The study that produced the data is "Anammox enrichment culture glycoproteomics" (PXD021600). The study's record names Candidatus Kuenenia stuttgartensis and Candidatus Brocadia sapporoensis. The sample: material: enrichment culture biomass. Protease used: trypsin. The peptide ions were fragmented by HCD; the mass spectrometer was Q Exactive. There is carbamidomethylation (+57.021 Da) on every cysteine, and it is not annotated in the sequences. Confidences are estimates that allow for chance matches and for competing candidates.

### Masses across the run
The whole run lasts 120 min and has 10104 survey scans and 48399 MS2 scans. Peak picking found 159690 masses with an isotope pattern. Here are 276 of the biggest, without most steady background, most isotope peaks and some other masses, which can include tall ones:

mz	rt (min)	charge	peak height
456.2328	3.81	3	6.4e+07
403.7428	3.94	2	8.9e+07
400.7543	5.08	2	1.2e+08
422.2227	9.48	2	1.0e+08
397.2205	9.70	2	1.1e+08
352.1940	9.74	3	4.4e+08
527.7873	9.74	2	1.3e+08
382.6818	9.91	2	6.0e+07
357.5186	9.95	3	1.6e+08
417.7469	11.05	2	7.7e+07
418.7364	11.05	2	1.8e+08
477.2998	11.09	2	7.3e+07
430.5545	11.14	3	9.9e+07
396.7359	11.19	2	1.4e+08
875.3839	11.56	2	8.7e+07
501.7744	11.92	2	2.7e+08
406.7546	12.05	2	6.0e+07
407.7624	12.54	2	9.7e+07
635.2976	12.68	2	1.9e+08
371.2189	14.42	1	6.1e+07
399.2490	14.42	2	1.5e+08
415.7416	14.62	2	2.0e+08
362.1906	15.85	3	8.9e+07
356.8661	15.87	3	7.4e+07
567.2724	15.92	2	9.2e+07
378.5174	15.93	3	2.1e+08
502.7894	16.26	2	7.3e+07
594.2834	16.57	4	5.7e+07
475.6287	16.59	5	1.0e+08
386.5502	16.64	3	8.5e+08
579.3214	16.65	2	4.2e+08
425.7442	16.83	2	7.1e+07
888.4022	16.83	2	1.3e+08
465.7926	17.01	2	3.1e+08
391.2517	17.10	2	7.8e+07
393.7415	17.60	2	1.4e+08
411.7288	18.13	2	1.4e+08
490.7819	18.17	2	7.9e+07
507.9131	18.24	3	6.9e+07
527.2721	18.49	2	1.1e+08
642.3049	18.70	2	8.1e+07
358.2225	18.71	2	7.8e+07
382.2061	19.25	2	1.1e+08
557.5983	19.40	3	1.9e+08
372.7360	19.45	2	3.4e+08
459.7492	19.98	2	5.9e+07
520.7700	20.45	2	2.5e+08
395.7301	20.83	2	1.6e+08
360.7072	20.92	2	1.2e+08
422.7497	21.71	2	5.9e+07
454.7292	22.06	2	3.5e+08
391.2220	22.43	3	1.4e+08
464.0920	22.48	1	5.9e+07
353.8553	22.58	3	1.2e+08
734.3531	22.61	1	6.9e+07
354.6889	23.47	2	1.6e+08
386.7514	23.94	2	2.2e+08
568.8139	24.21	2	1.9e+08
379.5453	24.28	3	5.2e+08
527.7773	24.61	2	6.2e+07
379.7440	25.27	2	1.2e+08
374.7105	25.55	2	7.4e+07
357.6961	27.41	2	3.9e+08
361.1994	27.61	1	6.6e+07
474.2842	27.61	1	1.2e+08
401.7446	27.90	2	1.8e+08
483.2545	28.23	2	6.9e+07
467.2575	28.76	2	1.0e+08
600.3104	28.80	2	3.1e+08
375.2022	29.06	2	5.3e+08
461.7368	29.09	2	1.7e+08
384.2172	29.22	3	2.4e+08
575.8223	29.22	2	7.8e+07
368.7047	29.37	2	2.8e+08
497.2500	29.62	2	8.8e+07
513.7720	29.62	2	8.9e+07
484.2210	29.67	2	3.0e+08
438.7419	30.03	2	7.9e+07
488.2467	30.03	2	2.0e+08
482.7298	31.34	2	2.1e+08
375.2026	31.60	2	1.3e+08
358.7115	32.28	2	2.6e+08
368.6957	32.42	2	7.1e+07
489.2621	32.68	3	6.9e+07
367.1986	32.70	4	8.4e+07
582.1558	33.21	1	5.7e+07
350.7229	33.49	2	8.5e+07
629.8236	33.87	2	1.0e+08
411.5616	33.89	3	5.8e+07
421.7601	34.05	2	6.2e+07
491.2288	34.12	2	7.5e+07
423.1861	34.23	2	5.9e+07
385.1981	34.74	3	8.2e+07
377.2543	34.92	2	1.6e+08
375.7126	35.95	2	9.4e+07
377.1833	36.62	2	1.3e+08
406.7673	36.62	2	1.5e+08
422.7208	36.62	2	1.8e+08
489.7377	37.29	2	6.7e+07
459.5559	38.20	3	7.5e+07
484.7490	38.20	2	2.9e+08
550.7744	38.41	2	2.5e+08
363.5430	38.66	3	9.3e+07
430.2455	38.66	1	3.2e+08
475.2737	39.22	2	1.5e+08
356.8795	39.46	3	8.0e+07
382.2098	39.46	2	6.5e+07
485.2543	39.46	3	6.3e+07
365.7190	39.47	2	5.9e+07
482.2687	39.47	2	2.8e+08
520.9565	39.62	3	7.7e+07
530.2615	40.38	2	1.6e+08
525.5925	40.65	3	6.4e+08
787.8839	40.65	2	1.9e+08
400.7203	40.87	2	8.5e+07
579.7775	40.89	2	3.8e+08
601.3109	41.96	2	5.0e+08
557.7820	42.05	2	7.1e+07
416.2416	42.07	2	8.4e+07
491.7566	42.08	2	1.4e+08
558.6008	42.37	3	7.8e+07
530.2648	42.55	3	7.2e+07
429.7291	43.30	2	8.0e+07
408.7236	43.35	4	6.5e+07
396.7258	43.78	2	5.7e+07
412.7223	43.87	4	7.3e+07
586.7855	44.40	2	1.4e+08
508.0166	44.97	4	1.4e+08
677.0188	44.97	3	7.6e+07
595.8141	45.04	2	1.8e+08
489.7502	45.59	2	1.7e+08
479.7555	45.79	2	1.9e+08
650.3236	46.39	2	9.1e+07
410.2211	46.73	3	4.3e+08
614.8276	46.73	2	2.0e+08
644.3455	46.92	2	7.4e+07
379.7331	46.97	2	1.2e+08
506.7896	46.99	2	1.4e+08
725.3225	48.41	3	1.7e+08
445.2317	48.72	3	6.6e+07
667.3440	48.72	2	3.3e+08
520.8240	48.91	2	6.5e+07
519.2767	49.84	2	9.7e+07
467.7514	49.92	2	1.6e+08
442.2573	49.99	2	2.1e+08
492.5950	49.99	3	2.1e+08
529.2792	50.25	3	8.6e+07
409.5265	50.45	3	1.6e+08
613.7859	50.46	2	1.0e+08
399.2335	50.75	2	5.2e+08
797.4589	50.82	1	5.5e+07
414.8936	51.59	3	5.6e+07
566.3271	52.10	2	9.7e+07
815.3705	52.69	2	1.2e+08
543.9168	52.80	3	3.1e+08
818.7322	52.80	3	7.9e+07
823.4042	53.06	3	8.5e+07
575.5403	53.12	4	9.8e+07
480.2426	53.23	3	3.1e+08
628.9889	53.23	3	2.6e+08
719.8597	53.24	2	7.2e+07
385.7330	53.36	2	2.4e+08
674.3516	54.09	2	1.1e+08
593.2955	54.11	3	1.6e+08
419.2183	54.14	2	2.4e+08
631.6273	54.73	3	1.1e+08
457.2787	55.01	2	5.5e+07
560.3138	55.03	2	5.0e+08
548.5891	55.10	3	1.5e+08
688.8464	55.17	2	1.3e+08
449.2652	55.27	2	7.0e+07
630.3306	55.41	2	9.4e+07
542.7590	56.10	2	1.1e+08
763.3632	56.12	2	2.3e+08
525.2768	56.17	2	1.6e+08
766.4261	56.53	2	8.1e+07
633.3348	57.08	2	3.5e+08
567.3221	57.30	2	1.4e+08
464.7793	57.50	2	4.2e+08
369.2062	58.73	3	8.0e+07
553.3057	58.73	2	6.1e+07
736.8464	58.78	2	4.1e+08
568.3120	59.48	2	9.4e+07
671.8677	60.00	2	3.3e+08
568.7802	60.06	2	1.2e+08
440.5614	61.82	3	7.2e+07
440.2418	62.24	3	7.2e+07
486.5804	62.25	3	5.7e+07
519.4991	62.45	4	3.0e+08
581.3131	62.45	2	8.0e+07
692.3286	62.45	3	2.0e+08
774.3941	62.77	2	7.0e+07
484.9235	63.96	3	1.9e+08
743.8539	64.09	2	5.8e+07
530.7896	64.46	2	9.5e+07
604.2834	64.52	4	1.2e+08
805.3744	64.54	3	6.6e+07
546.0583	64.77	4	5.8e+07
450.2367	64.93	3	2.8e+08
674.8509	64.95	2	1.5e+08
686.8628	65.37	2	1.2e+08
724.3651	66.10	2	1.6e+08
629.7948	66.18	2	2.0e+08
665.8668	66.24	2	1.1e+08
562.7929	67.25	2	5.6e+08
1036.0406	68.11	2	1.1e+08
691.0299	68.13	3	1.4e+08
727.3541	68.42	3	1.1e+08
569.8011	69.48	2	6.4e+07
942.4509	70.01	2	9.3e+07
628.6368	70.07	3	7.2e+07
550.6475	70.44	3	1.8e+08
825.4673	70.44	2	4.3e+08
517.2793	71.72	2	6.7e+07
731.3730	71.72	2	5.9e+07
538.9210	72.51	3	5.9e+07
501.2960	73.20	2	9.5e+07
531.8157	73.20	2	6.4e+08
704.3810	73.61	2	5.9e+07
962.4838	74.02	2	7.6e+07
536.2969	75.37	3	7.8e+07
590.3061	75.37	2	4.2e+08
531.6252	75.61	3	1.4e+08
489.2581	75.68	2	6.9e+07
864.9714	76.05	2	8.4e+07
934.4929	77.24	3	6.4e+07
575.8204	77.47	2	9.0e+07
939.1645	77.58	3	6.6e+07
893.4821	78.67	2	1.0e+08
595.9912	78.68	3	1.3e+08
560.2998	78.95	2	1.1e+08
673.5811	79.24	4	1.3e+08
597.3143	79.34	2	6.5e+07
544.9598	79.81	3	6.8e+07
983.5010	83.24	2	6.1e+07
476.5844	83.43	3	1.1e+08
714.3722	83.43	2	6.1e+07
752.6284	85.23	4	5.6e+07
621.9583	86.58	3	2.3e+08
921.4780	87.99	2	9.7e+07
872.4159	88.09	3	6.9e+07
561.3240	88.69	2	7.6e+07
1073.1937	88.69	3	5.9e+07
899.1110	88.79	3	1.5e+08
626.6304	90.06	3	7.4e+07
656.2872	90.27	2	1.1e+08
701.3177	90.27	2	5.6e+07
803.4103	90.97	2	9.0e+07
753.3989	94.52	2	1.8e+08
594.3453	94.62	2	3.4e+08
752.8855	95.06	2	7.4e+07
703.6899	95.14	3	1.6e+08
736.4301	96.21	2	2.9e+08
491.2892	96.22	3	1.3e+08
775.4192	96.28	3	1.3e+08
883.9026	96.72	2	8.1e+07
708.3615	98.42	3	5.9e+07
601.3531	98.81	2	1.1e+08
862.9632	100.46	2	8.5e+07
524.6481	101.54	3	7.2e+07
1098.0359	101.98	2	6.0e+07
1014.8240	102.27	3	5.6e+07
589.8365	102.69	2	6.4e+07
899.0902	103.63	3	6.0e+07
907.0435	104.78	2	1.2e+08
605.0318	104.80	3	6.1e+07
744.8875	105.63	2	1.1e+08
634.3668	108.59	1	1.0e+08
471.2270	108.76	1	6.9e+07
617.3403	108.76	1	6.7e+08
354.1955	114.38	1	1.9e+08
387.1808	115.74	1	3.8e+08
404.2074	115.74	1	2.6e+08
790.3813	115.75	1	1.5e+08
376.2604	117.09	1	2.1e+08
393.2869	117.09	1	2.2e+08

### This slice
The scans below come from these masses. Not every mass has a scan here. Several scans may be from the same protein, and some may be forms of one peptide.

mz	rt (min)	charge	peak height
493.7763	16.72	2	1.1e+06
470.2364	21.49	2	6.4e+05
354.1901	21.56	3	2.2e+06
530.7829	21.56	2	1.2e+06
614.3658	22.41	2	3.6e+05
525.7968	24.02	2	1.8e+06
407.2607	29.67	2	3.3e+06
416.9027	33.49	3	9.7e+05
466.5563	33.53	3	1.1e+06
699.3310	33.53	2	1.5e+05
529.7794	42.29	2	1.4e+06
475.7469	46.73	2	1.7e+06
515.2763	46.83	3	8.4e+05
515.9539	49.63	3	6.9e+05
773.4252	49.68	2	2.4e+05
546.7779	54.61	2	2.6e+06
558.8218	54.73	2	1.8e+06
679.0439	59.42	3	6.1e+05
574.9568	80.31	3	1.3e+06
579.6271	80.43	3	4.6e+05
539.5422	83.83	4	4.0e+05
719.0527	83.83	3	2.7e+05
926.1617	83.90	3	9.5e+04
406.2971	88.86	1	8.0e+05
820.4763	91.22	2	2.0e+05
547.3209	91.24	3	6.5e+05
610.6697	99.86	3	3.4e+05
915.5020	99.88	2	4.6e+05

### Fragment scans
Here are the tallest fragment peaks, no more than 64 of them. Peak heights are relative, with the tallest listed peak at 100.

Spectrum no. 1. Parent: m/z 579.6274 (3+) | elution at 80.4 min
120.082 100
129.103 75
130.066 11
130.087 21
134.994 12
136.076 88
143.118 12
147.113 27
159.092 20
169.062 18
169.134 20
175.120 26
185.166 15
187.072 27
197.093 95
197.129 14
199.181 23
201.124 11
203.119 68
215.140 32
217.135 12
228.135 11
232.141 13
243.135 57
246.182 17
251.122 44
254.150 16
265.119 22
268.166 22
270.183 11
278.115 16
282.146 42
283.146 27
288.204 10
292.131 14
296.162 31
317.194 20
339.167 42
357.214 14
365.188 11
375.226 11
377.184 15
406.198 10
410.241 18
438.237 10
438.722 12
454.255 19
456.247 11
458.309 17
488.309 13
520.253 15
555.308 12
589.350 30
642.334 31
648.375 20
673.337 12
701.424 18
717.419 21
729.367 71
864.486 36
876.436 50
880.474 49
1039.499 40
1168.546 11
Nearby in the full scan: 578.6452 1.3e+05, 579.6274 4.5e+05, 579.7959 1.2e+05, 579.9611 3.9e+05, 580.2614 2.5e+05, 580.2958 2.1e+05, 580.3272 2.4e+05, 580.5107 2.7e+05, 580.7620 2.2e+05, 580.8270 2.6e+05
Peak assignments: 317.194 = y3 +GAR[Methyl], 454.255 = y4 +H, 555.308 = y5 +T, 642.334 = y6 +S, 729.367 = y7 +S, 365.188 = y7++, 876.436 = y8 +F, 438.722 = y8++, 1039.499 = y9 +Y, 520.253 = y9++, 1168.546 = y10 +E, 187.072 = b2 +EG, 456.247 = b5 +LGV, 169.062 = b2-H2O, 282.146 = b3-H2O, 339.167 = b4-H2O, 438.237 = b5-H2O, 228.135 = GLG internal, 270.183 = LGV internal, 406.198 = LEY internal, 120.082 = F immonium, 136.076 = Y immonium
Matches: {"EGLGVLEYFSSTHGAR[Methyl]": 0.40}
From: DNA-directed RNA polymerase subunit beta' (rpoC, Q1Q127, Kuenenia stuttgartiensis), if the peptide is right

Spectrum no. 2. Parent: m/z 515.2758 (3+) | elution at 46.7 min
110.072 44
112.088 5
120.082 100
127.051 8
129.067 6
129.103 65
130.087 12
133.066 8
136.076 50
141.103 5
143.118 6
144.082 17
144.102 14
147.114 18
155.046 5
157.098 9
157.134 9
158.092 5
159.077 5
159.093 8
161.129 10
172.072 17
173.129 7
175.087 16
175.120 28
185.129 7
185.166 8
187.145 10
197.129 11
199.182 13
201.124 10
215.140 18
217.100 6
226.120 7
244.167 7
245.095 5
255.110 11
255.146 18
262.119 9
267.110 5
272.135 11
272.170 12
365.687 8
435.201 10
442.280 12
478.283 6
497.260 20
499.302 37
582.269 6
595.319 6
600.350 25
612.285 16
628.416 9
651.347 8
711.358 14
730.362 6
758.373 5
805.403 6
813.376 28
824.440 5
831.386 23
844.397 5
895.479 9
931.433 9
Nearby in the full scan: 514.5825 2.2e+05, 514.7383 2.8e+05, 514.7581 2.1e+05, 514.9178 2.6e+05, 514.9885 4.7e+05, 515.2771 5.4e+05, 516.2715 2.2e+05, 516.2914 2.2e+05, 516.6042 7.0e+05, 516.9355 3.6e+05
Peak assignments: 175.120 = y1 +R, 272.170 = y2 +P, 442.280 = y4 +GL, 499.302 = y5 +G, 600.350 = y6 +T, 651.347 = y12++, 831.386 = b7, 158.092 = y1-NH3, 255.146 = y2-NH3, 813.376 = b7-H2O, 215.140 = a2, 112.088 = R-NH3 immonium
Matches: {"EISRTEDITGGLPR": 0.98}
From: DNA-directed RNA polymerase subunit beta' (rpoC, Q1Q127, Kuenenia stuttgartiensis)

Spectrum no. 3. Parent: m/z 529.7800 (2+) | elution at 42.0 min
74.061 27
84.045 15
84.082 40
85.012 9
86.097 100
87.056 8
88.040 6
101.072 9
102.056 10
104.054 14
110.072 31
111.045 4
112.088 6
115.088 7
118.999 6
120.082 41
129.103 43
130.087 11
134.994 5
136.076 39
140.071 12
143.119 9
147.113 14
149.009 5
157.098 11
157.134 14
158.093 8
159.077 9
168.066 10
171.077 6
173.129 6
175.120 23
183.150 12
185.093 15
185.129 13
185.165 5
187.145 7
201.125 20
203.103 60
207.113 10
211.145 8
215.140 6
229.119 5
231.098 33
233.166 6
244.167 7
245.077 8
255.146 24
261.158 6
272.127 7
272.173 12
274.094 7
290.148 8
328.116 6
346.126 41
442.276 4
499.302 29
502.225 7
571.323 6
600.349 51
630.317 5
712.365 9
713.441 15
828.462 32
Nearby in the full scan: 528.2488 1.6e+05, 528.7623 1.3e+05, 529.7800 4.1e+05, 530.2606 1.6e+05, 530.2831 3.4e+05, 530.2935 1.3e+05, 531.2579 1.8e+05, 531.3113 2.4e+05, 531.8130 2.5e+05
Relative to scan 2, this peptide measures about 485.26 Da lighter. Shared peaks include that scan's y1, y2, y4, y5 and y6. Moved by the same mass: that scan's b7 to 346.126 (b3 here).
Peak assignments: 175.120 = y1 +R, 272.173 = y2 +P, 442.276 = y4 +GL, 499.302 = y5 +G, 600.349 = y6 +T, 713.441 = y7 +I, 828.462 = y8 +D, 231.098 = b2 +TE, 346.126 = b3 +D, 158.093 = y1-NH3, 255.146 = y2-NH3, 328.116 = b3-H2O, 74.061 = a1, 203.103 = a2, 159.077 = TG internal, 183.150 = LP-CO internal, 187.145 = IT-CO internal, 201.125 = DI-CO internal, 211.145 = LP internal, 215.140 = IT internal, 229.119 = DI internal, 245.077 = ED internal, 84.045 = E-H2O immonium, 86.097 = L/I immonium, 88.040 = D immonium, 102.056 = E immonium, 112.088 = R-NH3 immonium
Matches: {"TEDITGGLPR": 0.99}
From: DNA-directed RNA polymerase subunit beta' (rpoC, Q1Q127, Kuenenia stuttgartiensis)

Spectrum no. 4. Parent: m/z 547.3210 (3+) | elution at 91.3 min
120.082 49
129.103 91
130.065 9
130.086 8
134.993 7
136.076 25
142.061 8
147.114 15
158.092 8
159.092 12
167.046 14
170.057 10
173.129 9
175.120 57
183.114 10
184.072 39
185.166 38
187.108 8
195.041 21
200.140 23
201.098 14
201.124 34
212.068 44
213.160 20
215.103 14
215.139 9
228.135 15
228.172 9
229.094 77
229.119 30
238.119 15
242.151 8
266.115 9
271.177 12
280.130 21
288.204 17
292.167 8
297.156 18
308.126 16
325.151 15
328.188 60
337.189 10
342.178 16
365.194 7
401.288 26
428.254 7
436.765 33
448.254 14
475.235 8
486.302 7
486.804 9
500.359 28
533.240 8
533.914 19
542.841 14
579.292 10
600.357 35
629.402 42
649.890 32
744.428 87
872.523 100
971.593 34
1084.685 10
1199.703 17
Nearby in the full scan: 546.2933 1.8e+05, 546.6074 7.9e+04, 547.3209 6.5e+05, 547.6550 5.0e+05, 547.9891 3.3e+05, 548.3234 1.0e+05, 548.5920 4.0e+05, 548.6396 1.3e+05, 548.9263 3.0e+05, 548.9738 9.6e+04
Peak assignments: 175.120 = y1 +R, 288.204 = y2 +I, 401.288 = y3 +I, 500.359 = y4 +V, 629.402 = y5 +E, 744.428 = y6 +D, 872.523 = y7 +K, 436.765 = y7++, 971.593 = y8 +V, 486.302 = y8++, 1084.685 = y9 +L, 542.841 = y9++, 1199.703 = y10 +D, 600.357 = y10++, 649.890 = y11++ +V, 229.094 = b2 +NN, 342.178 = b3 +I, 158.092 = y1-NH3, 271.177 = y2-NH3, 428.254 = y7-NH3++, 212.068 = b2-NH3, 325.151 = b3-NH3, 201.098 = a2, 185.166 = IV-CO internal, 187.108 = VD-CO internal, 200.140 = NI-CO internal, 201.124 = DL-CO internal, 213.160 = IV internal, 215.103 = VD internal, 228.135 = NI internal, 228.172 = VK internal, 229.119 = DL internal, 328.188 = IVD internal
Matches: {"NNIVDLVKDEVIIR": 0.99}
From: DNA-directed RNA polymerase subunit beta' (rpoC, Q1Q127, Kuenenia stuttgartiensis)

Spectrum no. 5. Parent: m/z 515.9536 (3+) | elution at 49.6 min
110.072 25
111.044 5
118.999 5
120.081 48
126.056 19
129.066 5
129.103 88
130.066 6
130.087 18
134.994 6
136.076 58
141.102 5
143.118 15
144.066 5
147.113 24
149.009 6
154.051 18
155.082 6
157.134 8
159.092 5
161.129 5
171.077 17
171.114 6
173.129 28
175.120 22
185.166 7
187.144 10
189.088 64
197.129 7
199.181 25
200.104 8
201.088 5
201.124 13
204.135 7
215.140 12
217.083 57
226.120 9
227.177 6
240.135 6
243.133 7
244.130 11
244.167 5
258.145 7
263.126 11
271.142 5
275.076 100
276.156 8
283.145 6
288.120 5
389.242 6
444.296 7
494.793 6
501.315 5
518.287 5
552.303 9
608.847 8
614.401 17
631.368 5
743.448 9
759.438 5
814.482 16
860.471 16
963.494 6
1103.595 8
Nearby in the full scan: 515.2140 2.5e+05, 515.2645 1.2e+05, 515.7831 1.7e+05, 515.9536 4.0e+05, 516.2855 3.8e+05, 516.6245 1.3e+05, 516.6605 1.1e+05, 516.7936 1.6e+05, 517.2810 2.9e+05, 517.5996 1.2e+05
Peak assignments: 147.113 = y1 +K, 276.156 = y2 +E, 389.242 = y3 +I, 518.287 = y4 +E, 631.368 = y5 +L, 759.438 = y6 +Q, 860.471 = y7 +T, 494.793 = y8++ +K, 1103.595 = y9 +D, 552.303 = y9++, 608.847 = y10++ +I, 217.083 = b2 +SE, 129.103 = y1-H2O, 130.087 = y1-NH3, 258.145 = y2-H2O, 130.066 = y2-NH3++, 189.088 = a2
Matches: {"SEIIDKTQLEIEK": 0.99}
From: DNA-directed RNA polymerase subunit beta' (rpoC, Q1Q127, Kuenenia stuttgartiensis)

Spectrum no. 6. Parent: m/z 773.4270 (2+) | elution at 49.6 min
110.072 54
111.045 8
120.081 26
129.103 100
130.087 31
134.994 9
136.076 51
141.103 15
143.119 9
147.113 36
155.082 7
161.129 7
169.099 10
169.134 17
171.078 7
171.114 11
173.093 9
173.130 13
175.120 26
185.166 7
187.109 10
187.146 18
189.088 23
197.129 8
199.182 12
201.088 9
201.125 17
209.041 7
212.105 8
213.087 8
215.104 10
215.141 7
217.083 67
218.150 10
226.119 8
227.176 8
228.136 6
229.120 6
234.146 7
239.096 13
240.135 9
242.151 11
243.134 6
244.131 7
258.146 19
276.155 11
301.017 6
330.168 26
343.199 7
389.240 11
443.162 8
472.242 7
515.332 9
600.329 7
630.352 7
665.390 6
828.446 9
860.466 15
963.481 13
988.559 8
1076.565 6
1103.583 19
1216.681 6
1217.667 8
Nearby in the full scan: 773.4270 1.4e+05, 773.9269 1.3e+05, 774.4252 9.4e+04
Same neutral mass as scan 5, at another charge and at about the same time. Shared peaks include scan 5's b2, y1, y2, y3, y7 and y9.
Peak assignments: 147.113 = y1 +K, 276.155 = y2 +E, 389.240 = y3 +I, 860.466 = y7, 988.559 = y8 +K, 1103.583 = y9 +D, 1216.681 = y10 +I, 665.390 = y11++ +I, 217.083 = b2 +SE, 330.168 = b3 +I, 129.103 = y1-H2O, 130.087 = y1-NH3, 258.146 = y2-H2O, 600.329 = y10-NH3++, 189.088 = a2, 343.199 = TQL internal, 472.242 = TQLE internal
Matches: {"SEIIDKTQLEIEK": 0.99}
From: DNA-directed RNA polymerase subunit beta' (rpoC, Q1Q127, Kuenenia stuttgartiensis)

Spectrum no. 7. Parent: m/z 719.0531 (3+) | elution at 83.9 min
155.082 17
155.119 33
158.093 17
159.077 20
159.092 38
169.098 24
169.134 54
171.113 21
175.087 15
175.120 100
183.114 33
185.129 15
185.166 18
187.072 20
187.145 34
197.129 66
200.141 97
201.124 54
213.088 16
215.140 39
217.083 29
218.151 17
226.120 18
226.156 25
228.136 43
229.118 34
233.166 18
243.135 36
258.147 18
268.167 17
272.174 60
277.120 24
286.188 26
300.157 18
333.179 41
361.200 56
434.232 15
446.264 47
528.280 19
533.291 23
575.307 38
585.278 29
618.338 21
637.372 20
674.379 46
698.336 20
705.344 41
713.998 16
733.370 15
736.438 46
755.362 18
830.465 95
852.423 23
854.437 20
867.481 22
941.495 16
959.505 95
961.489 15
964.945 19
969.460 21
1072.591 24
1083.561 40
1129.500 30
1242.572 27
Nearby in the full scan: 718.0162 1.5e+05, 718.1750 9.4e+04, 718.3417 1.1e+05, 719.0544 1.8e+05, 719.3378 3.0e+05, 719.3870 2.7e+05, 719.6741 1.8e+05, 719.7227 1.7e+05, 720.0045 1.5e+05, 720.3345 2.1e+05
Peak assignments: 333.179 = y3 +GEK, 446.264 = y4 +L, 575.307 = y5 +E, 674.379 = y6 +V, 830.465 = y8 +GV, 959.505 = y9 +E, 1072.591 = y10 +I, 226.156 = b2 +KP, 637.372 = b6, 736.438 = b7 +V, 867.481 = b8 +M, 1083.561 = b10 +SE, 258.147 = y2-H2O, 941.495 = y9-H2O, 528.280 = y10-NH3++, 268.167 = PAV internal, 300.157 = IEG internal
Matches: {"KPKDPAVMSEIEGVVELGEK": 0.99}
From: DNA-directed RNA polymerase subunit beta' (rpoC, Q1Q127, Kuenenia stuttgartiensis)

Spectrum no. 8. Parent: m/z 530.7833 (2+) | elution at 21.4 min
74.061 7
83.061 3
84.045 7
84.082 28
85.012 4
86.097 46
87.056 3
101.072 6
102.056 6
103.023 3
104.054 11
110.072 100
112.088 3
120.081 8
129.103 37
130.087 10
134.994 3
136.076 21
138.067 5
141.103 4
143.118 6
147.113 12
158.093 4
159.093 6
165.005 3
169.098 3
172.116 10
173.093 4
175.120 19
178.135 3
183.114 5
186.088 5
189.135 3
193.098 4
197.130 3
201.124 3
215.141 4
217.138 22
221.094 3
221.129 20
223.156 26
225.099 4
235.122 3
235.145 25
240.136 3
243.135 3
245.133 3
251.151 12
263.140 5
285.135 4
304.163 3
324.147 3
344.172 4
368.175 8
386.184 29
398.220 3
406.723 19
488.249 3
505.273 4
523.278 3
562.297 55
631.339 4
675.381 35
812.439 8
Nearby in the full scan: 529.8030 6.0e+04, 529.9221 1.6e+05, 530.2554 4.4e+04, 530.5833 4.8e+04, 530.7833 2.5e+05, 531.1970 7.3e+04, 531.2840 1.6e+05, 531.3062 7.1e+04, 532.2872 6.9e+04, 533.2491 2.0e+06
Peak assignments: 175.120 = y1 +R, 505.273 = y5, 562.297 = y6 +G, 675.381 = y7 +I, 812.439 = y8 +H, 406.723 = y8++, 386.184 = b3 +TFH, 158.093 = y1-NH3, 488.249 = y5-NH3, 368.175 = b3-H2O, 74.061 = a1, 221.129 = a2, 173.093 = TA internal, 223.156 = HI-CO internal, 251.151 = HI internal, 285.135 = FH internal, 398.220 = FHI internal, 86.097 = L/I immonium, 110.072 = H immonium, 112.088 = R-NH3 immonium, 120.081 = F immonium
Matches: {"TFHIGGTATR": 0.99}
From: DNA-directed RNA polymerase subunit beta' (rpoC, Q1Q127, Kuenenia stuttgartiensis)

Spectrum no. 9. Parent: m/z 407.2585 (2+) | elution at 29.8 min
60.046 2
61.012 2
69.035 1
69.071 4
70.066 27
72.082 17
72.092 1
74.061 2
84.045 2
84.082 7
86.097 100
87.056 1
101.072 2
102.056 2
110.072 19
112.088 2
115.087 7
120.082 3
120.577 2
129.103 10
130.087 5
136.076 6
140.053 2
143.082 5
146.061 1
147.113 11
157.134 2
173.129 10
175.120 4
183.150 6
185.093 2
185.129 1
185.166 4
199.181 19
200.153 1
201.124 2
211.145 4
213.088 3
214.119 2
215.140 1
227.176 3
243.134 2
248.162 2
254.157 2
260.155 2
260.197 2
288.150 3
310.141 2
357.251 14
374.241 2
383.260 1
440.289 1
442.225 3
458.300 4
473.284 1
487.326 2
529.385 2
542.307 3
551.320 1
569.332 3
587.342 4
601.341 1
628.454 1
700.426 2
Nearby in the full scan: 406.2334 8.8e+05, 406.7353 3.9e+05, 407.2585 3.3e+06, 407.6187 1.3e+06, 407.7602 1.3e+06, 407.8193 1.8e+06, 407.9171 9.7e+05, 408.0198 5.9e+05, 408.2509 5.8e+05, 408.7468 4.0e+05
Peak assignments: 147.113 = y1 +K, 260.197 = y2 +I, 357.251 = y3 +P, 458.300 = y4 +T, 587.342 = y5 +E, 700.426 = y6 +I, 227.176 = b2 +II, 129.103 = y1-H2O, 130.087 = y1-NH3, 440.289 = y4-H2O, 569.332 = y5-H2O, 199.181 = a2, 183.150 = PI-CO internal, 211.145 = PI internal, 215.140 = IE-CO internal, 243.134 = IE internal, 70.066 = P immonium, 74.061 = T immonium, 84.045 = E-H2O immonium, 84.082 = K-NH3 immonium, 86.097 = L/I immonium, 102.056 = E immonium
Matches: {"IIETPIK": 0.99}
From: DNA-directed RNA polymerase subunit beta' (rpoC, Q1Q127, Kuenenia stuttgartiensis)

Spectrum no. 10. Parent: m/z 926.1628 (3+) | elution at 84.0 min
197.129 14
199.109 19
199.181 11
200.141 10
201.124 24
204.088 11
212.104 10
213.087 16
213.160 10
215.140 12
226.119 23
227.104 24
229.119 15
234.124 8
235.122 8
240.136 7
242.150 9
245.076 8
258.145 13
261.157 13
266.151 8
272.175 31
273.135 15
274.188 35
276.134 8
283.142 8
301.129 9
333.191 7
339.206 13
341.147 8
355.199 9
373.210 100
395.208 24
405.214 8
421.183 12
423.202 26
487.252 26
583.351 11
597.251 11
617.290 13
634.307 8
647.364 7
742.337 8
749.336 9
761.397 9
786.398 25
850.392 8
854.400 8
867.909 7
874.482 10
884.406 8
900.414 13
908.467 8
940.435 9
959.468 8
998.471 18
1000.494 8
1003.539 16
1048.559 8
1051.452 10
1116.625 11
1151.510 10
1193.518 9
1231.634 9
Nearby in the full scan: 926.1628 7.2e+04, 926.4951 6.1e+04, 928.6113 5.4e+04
Peak assignments: 373.210 = y3 +PEK, 583.351 = y5 +PI, 1003.539 = y9, 423.202 = b4, 212.104 = b4++, 761.397 = b7 +PQI, 874.482 = b8 +I, 1116.625 = b10 +IE, 1231.634 = b11 +D, 355.199 = y3-H2O, 258.145 = a3, 395.208 = a4, 339.206 = PQI internal
Matches: {"GDLHPQIIIEDENGKISGLYPIPEK selected as M+1": 0.85, "GDLHPQIIIEDEN[Deamidated]GKISGLYPIPEK": 0.05}
From: DNA-directed RNA polymerase subunit beta' (rpoC, Q1Q127, Kuenenia stuttgartiensis)

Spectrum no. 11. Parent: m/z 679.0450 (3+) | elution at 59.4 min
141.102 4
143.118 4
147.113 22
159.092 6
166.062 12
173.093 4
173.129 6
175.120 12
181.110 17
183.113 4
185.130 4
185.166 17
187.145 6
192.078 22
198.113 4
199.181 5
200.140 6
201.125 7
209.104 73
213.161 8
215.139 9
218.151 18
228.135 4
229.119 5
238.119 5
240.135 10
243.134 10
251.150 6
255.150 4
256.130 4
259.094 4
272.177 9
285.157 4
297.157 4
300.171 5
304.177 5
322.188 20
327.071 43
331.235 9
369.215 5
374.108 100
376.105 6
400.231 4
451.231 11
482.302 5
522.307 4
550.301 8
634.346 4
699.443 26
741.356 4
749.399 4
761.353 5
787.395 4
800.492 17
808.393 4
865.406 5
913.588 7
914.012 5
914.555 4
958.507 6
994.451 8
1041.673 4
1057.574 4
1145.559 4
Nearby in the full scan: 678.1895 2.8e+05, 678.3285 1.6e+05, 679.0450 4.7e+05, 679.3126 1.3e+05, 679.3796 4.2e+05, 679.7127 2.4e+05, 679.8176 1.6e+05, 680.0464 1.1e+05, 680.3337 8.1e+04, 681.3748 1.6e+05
Peak assignments: 147.113 = y1 +K, 218.151 = y2 +A, 331.235 = y3 +L, 699.443 = y7, 800.492 = y8 +T, 1041.673 = y10 +KI, 914.012 = y17++, 209.104 = b2 +AH, 322.188 = b3 +L, 451.231 = b4 +E, 550.301 = b5 +V, 808.393 = b7 +EE, 865.406 = b8 +G, 994.451 = b9 +E, 200.140 = y2-H2O, 201.125 = y2-NH3, 304.177 = b3-H2O, 787.395 = b15-H2O++, 181.110 = a2, 522.307 = a5, 238.119 = TPG-H2O internal, 256.130 = TPG internal, 369.215 = ITPG internal, 482.302 = PGTLL internal
Matches: {"AHLEVEEGEKITPGTLLAK": 0.99}
From: DNA-directed RNA polymerase subunit beta' (rpoC, Q1Q127, Kuenenia stuttgartiensis)

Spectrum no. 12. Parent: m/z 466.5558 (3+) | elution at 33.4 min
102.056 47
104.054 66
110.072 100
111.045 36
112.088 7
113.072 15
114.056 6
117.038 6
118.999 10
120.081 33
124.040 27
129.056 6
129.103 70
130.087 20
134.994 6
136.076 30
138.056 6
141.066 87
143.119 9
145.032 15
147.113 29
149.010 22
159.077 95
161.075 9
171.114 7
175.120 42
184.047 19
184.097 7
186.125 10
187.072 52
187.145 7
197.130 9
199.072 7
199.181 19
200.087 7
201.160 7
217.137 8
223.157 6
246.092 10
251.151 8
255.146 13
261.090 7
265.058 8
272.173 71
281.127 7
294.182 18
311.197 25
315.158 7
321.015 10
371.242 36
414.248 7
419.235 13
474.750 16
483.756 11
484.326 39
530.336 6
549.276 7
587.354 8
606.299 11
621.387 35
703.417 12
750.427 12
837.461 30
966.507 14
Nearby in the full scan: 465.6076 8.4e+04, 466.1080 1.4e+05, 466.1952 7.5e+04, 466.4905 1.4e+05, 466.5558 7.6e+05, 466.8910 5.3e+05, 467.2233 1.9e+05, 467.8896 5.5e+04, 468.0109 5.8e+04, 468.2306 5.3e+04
Peak assignments: 175.120 = y1 +R, 272.173 = y2 +P, 371.242 = y3 +V, 186.125 = y3++, 484.326 = y4 +L, 621.387 = y5 +H, 311.197 = y5++, 750.427 = y6 +E, 837.461 = y7 +S, 419.235 = y7++, 966.507 = y8 +E, 483.756 = y8++, 549.276 = y9++ +M, 606.299 = y11++ +GG, 187.072 = b2 +GE, 255.146 = y2-NH3, 474.750 = y8-H2O++, 159.077 = a2, 197.130 = VP internal, 223.157 = HL-CO internal, 246.092 = GGM internal, 251.151 = HL internal, 261.090 = ME internal, 102.056 = E immonium, 104.054 = M immonium, 110.072 = H immonium, 112.088 = R-NH3 immonium
Matches: {"GEGGMESEHLVPR": 0.99}
From: DNA-directed RNA polymerase subunit beta' (rpoC, Q1Q127, Kuenenia stuttgartiensis)

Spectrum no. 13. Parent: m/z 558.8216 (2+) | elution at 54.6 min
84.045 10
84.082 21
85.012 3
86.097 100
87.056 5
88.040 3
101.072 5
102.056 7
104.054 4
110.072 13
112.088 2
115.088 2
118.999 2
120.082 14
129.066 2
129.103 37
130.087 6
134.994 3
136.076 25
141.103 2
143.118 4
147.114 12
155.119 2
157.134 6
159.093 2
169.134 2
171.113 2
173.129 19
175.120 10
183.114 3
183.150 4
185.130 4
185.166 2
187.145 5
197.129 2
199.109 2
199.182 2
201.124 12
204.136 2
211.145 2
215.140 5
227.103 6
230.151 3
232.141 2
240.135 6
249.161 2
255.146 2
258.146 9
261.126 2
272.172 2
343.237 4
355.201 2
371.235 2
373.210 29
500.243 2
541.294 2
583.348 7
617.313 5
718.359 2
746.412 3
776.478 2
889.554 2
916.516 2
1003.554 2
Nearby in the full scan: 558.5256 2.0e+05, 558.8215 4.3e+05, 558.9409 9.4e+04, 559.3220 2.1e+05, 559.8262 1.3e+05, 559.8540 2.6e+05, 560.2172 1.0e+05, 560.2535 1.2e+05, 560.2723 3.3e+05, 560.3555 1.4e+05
Peak assignments: 147.114 = y1 +K, 373.210 = y3 +PE, 583.348 = y5 +PI, 746.412 = y6 +Y, 916.516 = y8 +GL, 1003.554 = y9 +S, 201.124 = b2 +IS, 258.146 = b3 +G, 129.103 = y1-H2O, 130.087 = y1-NH3, 355.201 = y3-H2O, 183.114 = b2-H2O, 240.135 = b3-H2O, 173.129 = a2, 230.151 = a3, 143.118 = GL-CO internal, 171.113 = GL internal, 183.150 = PI-CO internal, 199.109 = PE-CO internal, 211.145 = PI internal, 227.103 = PE internal, 261.126 = YP internal, 84.045 = E-H2O immonium, 84.082 = K-NH3 immonium, 86.097 = L/I immonium, 102.056 = E immonium, 136.076 = Y immonium
Matches: {"ISGLYPIPEK": 0.99}
From: DNA-directed RNA polymerase subunit beta' (rpoC, Q1Q127, Kuenenia stuttgartiensis)

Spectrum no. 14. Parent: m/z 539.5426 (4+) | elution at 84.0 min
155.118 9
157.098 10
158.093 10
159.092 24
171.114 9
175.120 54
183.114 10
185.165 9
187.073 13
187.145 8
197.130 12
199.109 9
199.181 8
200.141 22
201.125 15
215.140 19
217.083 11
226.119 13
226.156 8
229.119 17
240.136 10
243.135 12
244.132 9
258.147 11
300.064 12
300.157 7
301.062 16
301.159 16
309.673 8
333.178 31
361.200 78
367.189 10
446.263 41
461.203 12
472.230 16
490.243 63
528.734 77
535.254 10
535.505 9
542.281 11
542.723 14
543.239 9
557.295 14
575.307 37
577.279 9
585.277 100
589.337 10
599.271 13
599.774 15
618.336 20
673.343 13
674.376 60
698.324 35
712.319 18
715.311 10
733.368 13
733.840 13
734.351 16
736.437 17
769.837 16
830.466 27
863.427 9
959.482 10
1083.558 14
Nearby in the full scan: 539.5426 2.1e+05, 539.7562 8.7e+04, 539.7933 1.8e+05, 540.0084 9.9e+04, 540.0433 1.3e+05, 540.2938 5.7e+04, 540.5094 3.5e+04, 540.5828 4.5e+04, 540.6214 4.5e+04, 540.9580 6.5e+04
The same neutral mass as scan 7, at another charge and at about the same time. The peaks in common include scan 7's b2, b7, b10, y3, y4, y5, y6 and y8.
Peak assignments: 333.178 = y3 +GEK, 446.263 = y4 +L, 575.307 = y5 +E, 674.376 = y6 +V, 830.466 = y8 +GV, 226.156 = b2 +KP, 157.098 = b4+++ +KD, 736.437 = b7 +PAV, 1083.558 = b10 +MSE, 542.281 = b10++, 258.147 = y2-H2O, 557.295 = y5-H2O, 300.157 = IEG internal
Matches: {"KPKDPAVMSEIEGVVELGEK": 0.90}
From: DNA-directed RNA polymerase subunit beta' (rpoC, Q1Q127, Kuenenia stuttgartiensis)

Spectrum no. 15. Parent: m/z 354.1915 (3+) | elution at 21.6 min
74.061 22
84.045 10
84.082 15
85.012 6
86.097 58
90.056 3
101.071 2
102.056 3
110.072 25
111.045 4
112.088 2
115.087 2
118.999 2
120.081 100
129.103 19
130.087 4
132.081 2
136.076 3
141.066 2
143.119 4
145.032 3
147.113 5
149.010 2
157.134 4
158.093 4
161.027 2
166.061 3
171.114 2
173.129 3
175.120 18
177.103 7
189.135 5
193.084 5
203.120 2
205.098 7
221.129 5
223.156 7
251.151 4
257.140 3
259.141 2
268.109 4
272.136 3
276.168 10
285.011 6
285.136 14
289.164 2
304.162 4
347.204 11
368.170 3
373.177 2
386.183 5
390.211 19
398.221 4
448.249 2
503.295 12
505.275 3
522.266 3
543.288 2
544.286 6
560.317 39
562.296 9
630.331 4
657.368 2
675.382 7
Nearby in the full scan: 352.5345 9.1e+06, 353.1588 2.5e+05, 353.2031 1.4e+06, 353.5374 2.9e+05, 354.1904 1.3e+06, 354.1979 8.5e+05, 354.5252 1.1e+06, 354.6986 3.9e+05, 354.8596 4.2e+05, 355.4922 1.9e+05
Same neutral mass as scan 8, at another charge and at about the same time. The peaks in common include that scan's b3, y1, y5, y6 and y7.
Peak assignments: 175.120 = y1 +R, 276.168 = y2 +T, 347.204 = y3 +A, 448.249 = y4 +T, 505.275 = y5 +G, 562.296 = y6 +G, 675.382 = y7 +I, 386.183 = b3 +TFH, 158.093 = y1-NH3, 259.141 = y2-NH3, 544.286 = y6-H2O, 657.368 = y7-H2O, 368.170 = b3-H2O, 74.061 = a1, 221.129 = a2, 143.119 = IG-CO internal, 171.114 = IG internal, 223.156 = HI-CO internal, 251.151 = HI internal, 257.140 = FH-CO internal, 285.136 = FH internal, 398.221 = FHI internal, 86.097 = L/I immonium, 110.072 = H immonium, 112.088 = R-NH3 immonium, 120.081 = F immonium
Matches: {"TFHIGGTATR": 0.99}
From: DNA-directed RNA polymerase subunit beta' (rpoC, Q1Q127, Kuenenia stuttgartiensis)

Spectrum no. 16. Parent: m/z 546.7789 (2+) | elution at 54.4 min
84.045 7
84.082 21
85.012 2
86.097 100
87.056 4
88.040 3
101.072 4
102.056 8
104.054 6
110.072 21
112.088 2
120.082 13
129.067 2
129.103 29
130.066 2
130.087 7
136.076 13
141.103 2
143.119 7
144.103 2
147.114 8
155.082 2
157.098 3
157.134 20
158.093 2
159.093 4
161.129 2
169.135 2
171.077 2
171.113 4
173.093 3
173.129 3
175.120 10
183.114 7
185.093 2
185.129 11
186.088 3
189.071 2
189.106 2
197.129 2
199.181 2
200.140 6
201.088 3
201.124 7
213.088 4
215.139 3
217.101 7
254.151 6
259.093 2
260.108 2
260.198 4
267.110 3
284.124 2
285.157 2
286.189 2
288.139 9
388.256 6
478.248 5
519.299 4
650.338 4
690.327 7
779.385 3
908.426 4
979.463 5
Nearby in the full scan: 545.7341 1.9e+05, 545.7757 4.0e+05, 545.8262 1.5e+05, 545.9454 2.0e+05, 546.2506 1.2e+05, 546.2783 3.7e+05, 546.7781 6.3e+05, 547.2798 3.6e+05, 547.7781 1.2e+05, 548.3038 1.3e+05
Peak assignments: 147.114 = y1 +K, 260.198 = y2 +L, 388.256 = y4 +GA, 519.299 = y5 +M, 650.338 = y6 +M, 779.385 = y7 +E, 908.426 = y8 +E, 979.463 = y9 +A, 185.129 = b2 +IA, 129.103 = y1-H2O, 130.087 = y1-NH3, 157.134 = a2, 101.072 = GA-CO internal, 129.067 = GA internal, 173.093 = AE-CO internal, 189.071 = MG internal, 201.088 = AE internal, 259.093 = EE internal, 260.108 = MGA internal, 84.045 = E-H2O immonium, 84.082 = K-NH3 immonium, 86.097 = L/I immonium, 102.056 = E immonium, 104.054 = M immonium
Matches: {"IAEEMMGALK": 0.99}
From: DNA-directed RNA polymerase subunit beta' (rpoC, Q1Q127, Kuenenia stuttgartiensis)

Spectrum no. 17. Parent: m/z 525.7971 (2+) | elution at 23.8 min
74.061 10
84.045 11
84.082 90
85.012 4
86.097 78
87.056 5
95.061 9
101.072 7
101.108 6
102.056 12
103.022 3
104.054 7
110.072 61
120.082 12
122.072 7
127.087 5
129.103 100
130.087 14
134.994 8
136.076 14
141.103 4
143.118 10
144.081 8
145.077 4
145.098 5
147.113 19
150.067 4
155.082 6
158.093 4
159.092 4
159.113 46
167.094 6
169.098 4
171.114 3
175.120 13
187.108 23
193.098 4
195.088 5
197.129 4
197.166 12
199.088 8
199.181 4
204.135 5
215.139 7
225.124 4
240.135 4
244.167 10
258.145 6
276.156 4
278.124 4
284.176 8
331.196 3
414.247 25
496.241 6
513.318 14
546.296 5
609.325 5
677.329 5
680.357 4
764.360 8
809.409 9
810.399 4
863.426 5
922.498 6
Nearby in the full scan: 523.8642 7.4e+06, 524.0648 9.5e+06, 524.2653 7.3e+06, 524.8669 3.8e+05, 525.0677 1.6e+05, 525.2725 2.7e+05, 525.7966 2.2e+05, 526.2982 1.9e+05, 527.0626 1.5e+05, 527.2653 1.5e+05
Peak assignments: 147.113 = y1 +K, 276.156 = y2 +E, 496.241 = y4 +GY, 609.325 = y5 +L, 680.357 = y6 +A, 809.409 = y7 +E, 922.498 = y8 +I, 129.103 = y1-H2O, 130.087 = y1-NH3, 258.145 = y2-H2O, 101.108 = a1, 84.045 = E-H2O immonium, 84.082 = K-NH3 immonium, 86.097 = L/I immonium, 102.056 = E immonium, 136.076 = Y immonium
Matches: {"KIEALGYEK": 0.99}
From: DNA-directed RNA polymerase subunit beta' (rpoC, Q1Q127, Kuenenia stuttgartiensis)

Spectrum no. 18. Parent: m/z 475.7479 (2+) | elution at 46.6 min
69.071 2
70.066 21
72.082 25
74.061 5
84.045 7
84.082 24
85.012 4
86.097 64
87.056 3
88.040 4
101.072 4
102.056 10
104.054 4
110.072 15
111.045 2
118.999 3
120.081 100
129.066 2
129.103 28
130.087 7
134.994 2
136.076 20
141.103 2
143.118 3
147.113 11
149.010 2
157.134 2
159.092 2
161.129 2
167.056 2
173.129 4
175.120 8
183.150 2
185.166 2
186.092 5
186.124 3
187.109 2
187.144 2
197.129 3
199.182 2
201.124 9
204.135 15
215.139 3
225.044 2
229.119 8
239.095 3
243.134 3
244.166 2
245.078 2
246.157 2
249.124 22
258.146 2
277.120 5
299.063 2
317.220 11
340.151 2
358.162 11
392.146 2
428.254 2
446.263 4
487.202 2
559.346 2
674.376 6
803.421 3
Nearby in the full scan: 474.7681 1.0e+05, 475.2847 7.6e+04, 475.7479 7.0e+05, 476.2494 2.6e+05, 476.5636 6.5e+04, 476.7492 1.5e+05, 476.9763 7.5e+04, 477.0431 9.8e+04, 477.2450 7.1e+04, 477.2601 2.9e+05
Peak assignments: 147.113 = y1 +K, 204.135 = y2 +G, 317.220 = y3 +I, 446.263 = y4 +E, 559.346 = y5 +I, 674.376 = y6 +D, 803.421 = y7 +E, 277.120 = b2 +FE, 392.146 = b3 +D, 129.103 = y1-H2O, 130.087 = y1-NH3, 186.124 = y2-H2O, 187.109 = y2-NH3, 428.254 = y4-H2O, 249.124 = a2, 201.124 = DI-CO internal, 215.139 = IE-CO internal, 229.119 = DI internal, 243.134 = IE internal, 245.078 = ED internal, 340.151 = EDI-H2O internal, 358.162 = EDI internal, 487.202 = EDIE internal, 84.045 = E-H2O immonium, 84.082 = K-NH3 immonium, 86.097 = L/I immonium, 88.040 = D immonium, 102.056 = E immonium, 120.081 = F immonium
Matches: {"FEDIEIGK": 0.99}
From: DNA-directed RNA polymerase subunit beta' (rpoC, Q1Q127, Kuenenia stuttgartiensis)

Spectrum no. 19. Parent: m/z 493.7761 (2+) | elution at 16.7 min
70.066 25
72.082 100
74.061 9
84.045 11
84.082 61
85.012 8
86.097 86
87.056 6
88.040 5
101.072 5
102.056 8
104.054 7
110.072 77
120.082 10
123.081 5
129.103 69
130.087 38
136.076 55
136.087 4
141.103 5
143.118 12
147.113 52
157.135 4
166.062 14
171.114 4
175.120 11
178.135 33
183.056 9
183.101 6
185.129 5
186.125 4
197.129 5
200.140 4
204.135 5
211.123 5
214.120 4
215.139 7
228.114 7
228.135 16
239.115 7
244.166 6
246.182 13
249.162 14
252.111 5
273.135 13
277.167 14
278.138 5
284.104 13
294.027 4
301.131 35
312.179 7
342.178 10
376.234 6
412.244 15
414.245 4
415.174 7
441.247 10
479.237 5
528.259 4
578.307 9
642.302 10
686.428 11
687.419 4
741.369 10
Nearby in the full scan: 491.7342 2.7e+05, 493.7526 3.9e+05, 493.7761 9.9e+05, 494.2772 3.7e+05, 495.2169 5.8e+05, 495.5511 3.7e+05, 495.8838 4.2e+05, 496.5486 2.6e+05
Peak assignments: 147.113 = y1 +K, 246.182 = y2 +V, 686.428 = y6, 412.244 = y7++ +H, 301.131 = b2 +YH, 415.174 = b3 +N, 528.259 = b4 +L, 642.302 = b5 +N, 741.369 = b6 +V, 129.103 = y1-H2O, 130.087 = y1-NH3, 273.135 = a2, 186.125 = NV-CO internal, 200.140 = NL-CO internal, 214.120 = NV internal, 228.135 = NL internal, 252.111 = HN internal, 342.178 = NLN internal, 441.247 = NLNV internal, 479.237 = HNLN internal, 72.082 = V immonium, 84.082 = K-NH3 immonium, 86.097 = L/I immonium, 87.056 = N immonium, 110.072 = H immonium, 136.076 = Y immonium
Matches: {"YHNLNVVK": 0.99}
From: DNA-directed RNA polymerase subunit beta' (rpoC, Q1Q127, Kuenenia stuttgartiensis)

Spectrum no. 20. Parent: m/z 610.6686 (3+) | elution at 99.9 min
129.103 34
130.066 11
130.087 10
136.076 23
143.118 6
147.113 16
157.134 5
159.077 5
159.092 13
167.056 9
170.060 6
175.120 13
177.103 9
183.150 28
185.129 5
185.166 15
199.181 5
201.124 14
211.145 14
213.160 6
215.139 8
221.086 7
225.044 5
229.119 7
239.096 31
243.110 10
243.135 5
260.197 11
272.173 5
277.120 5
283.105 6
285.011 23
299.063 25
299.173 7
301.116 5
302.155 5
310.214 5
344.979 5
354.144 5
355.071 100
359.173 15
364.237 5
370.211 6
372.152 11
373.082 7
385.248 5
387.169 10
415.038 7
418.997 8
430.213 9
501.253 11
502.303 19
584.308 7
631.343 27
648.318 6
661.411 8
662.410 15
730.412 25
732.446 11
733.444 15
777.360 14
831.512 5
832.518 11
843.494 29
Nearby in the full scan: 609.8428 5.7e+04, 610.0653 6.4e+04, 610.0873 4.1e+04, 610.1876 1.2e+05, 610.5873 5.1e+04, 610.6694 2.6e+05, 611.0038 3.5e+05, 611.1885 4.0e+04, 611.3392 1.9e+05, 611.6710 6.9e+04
Peak assignments: 147.113 = y1 +K, 260.197 = y2 +I, 502.303 = y5 +GNA, 631.343 = y6 +E, 730.412 = y7 +V, 843.494 = y8 +L, 302.155 = b3 +MGI, 430.213 = b4 +Q, 501.253 = b5 +A, 648.318 = b6 +F, 777.360 = b7 +E, 129.103 = y1-H2O, 130.087 = y1-NH3, 243.110 = GNA internal, 283.105 = EGN-H2O internal, 299.173 = GIQ internal, 301.116 = EGN internal, 370.211 = GIQA internal, 372.152 = EGNA internal
Matches: {"MGIQAFEPILVEGNAIK": 0.99}
From: DNA-directed RNA polymerase subunit beta' (rpoC, Q1Q127, Kuenenia stuttgartiensis)

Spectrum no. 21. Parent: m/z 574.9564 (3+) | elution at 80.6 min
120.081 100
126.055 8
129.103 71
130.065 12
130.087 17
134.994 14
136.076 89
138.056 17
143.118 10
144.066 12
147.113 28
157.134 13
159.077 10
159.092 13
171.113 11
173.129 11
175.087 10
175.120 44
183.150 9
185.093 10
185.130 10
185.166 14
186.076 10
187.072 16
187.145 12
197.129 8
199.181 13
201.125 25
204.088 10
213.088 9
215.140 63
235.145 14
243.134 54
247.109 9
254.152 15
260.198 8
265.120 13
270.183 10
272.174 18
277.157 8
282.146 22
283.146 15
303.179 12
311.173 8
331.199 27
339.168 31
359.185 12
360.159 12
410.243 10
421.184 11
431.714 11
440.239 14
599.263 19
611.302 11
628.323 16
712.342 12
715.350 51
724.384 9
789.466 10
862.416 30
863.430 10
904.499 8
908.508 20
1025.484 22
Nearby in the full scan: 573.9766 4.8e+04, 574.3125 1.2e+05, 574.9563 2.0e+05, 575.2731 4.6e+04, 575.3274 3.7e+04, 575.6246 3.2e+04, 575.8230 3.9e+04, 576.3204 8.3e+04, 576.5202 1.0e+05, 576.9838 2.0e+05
Peak assignments: 175.120 = y1 +R, 303.179 = y3 +GA, 440.239 = y4 +H, 628.323 = y6 +ST, 715.350 = y7 +S, 862.416 = y8 +F, 431.714 = y8++, 1025.484 = y9 +Y, 187.072 = b2 +EG, 282.146 = b3-H2O, 339.168 = b4-H2O, 159.077 = a2, 270.183 = LGV internal, 120.081 = F immonium, 136.076 = Y immonium
Matches: {"EGLGVLEYFSSTHGAR": 0.99}
From: DNA-directed RNA polymerase subunit beta' (rpoC, Q1Q127, Kuenenia stuttgartiensis)

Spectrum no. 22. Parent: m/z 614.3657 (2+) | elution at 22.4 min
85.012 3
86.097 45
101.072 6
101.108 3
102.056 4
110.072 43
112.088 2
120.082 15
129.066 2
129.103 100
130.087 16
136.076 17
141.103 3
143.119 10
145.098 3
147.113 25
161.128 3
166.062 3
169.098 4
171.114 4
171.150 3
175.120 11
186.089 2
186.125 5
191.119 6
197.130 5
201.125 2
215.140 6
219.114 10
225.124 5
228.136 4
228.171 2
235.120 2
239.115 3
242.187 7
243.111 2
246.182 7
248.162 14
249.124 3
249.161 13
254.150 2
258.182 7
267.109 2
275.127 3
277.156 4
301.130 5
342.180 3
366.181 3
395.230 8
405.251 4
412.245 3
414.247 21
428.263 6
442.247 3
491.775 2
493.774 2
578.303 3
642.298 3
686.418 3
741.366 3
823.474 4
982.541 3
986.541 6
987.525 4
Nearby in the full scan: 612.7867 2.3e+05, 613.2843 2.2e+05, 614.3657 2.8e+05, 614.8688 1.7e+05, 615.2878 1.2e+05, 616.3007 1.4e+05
Compared with scan 19, this peptide measures about 241.18 Da heavier. Shared peaks include scan 19's y1, y2, y6 and y7++. Shifted by that mass: that scan's b6 to 982.541 (b8 here).
Peak assignments: 147.113 = y1 +K, 246.182 = y2 +V, 686.418 = y6, 823.474 = y7 +H, 412.245 = y7++, 986.541 = y8 +Y, 493.774 = y8++, 242.187 = b2 +IK, 405.251 = b3 +Y, 442.247 = b7++, 982.541 = b8 +V, 491.775 = b8++, 129.103 = y1-H2O, 130.087 = y1-NH3, 228.171 = y2-H2O, 342.180 = NLN internal, 86.097 = L/I immonium, 101.108 = K immonium, 110.072 = H immonium, 136.076 = Y immonium
Matches: {"IKYHNLNVVK": 0.75}
From: DNA-directed RNA polymerase subunit beta' (rpoC, Q1Q127, Kuenenia stuttgartiensis), if the peptide is right

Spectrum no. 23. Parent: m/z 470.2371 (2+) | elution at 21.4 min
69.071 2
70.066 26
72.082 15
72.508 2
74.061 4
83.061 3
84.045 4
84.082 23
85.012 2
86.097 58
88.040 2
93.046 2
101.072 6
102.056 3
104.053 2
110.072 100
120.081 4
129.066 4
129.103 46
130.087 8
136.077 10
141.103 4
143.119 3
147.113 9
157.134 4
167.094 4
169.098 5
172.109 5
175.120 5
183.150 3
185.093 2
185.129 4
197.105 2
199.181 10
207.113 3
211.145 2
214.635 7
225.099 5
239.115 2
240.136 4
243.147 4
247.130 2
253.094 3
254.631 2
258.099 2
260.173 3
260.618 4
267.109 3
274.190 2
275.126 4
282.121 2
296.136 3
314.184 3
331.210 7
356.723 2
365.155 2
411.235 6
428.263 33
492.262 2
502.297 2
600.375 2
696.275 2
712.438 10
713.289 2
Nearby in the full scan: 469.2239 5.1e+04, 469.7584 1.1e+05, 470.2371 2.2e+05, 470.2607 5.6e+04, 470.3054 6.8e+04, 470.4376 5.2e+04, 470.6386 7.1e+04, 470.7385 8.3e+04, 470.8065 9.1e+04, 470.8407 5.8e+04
Peak assignments: nothing assigned
Matches: no peptide assigned

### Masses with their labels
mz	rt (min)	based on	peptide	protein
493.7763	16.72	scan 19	YHNLNVVK	rpoC
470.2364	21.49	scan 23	not assigned	-
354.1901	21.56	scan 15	TFHIGGTATR	rpoC
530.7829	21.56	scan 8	TFHIGGTATR	rpoC
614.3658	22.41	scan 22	IKYHNLNVVK (uncertain)	rpoC, if the peptide is right
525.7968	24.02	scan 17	KIEALGYEK	rpoC
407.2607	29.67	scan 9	IIETPIK	rpoC
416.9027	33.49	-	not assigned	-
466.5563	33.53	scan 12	GEGGMESEHLVPR	rpoC
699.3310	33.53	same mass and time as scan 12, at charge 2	GEGGMESEHLVPR	rpoC
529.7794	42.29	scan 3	TEDITGGLPR	rpoC
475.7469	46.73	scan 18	FEDIEIGK	rpoC
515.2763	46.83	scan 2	EISRTEDITGGLPR	rpoC
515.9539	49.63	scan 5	SEIIDKTQLEIEK	rpoC
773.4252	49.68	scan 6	SEIIDKTQLEIEK	rpoC
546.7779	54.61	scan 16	IAEEMMGALK	rpoC
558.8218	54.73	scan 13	ISGLYPIPEK	rpoC
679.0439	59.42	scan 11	AHLEVEEGEKITPGTLLAK	rpoC
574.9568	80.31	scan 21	EGLGVLEYFSSTHGAR	rpoC
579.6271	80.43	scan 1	EGLGVLEYFSSTHGAR[Methyl] (only a guess)	rpoC, if the peptide is right
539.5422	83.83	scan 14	KPKDPAVMSEIEGVVELGEK	rpoC
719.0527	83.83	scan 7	KPKDPAVMSEIEGVVELGEK	rpoC
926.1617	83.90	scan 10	GDLHPQIIIEDENGKISGLYPIPEK selected as M+1	rpoC
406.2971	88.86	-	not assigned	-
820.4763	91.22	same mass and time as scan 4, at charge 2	NNIVDLVKDEVIIR	rpoC
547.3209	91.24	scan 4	NNIVDLVKDEVIIR	rpoC
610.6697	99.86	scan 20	MGIQAFEPILVEGNAIK	rpoC
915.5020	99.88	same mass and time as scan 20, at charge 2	MGIQAFEPILVEGNAIK	rpoC

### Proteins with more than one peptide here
- Scans 2, 3, 4, 5, 6, 7, 8, 9, 10, 11, 12, 13, 14, 15, 16, 17, 18, 19, 20 and 21: 17 peptides of DNA-directed RNA polymerase subunit beta' (rpoC, Q1Q127, Kuenenia stuttgartiensis). These scans cover residues 428-444, 648-660, 690-699, 744-750, 755-770, 836-849, 861-869, 924-933, 950-957, 1027-1034, 1056-1099, 1103-1116, 1125-1144 and 1155-1167 of its 1369 residues. Scans 1 and 22 may belong here too.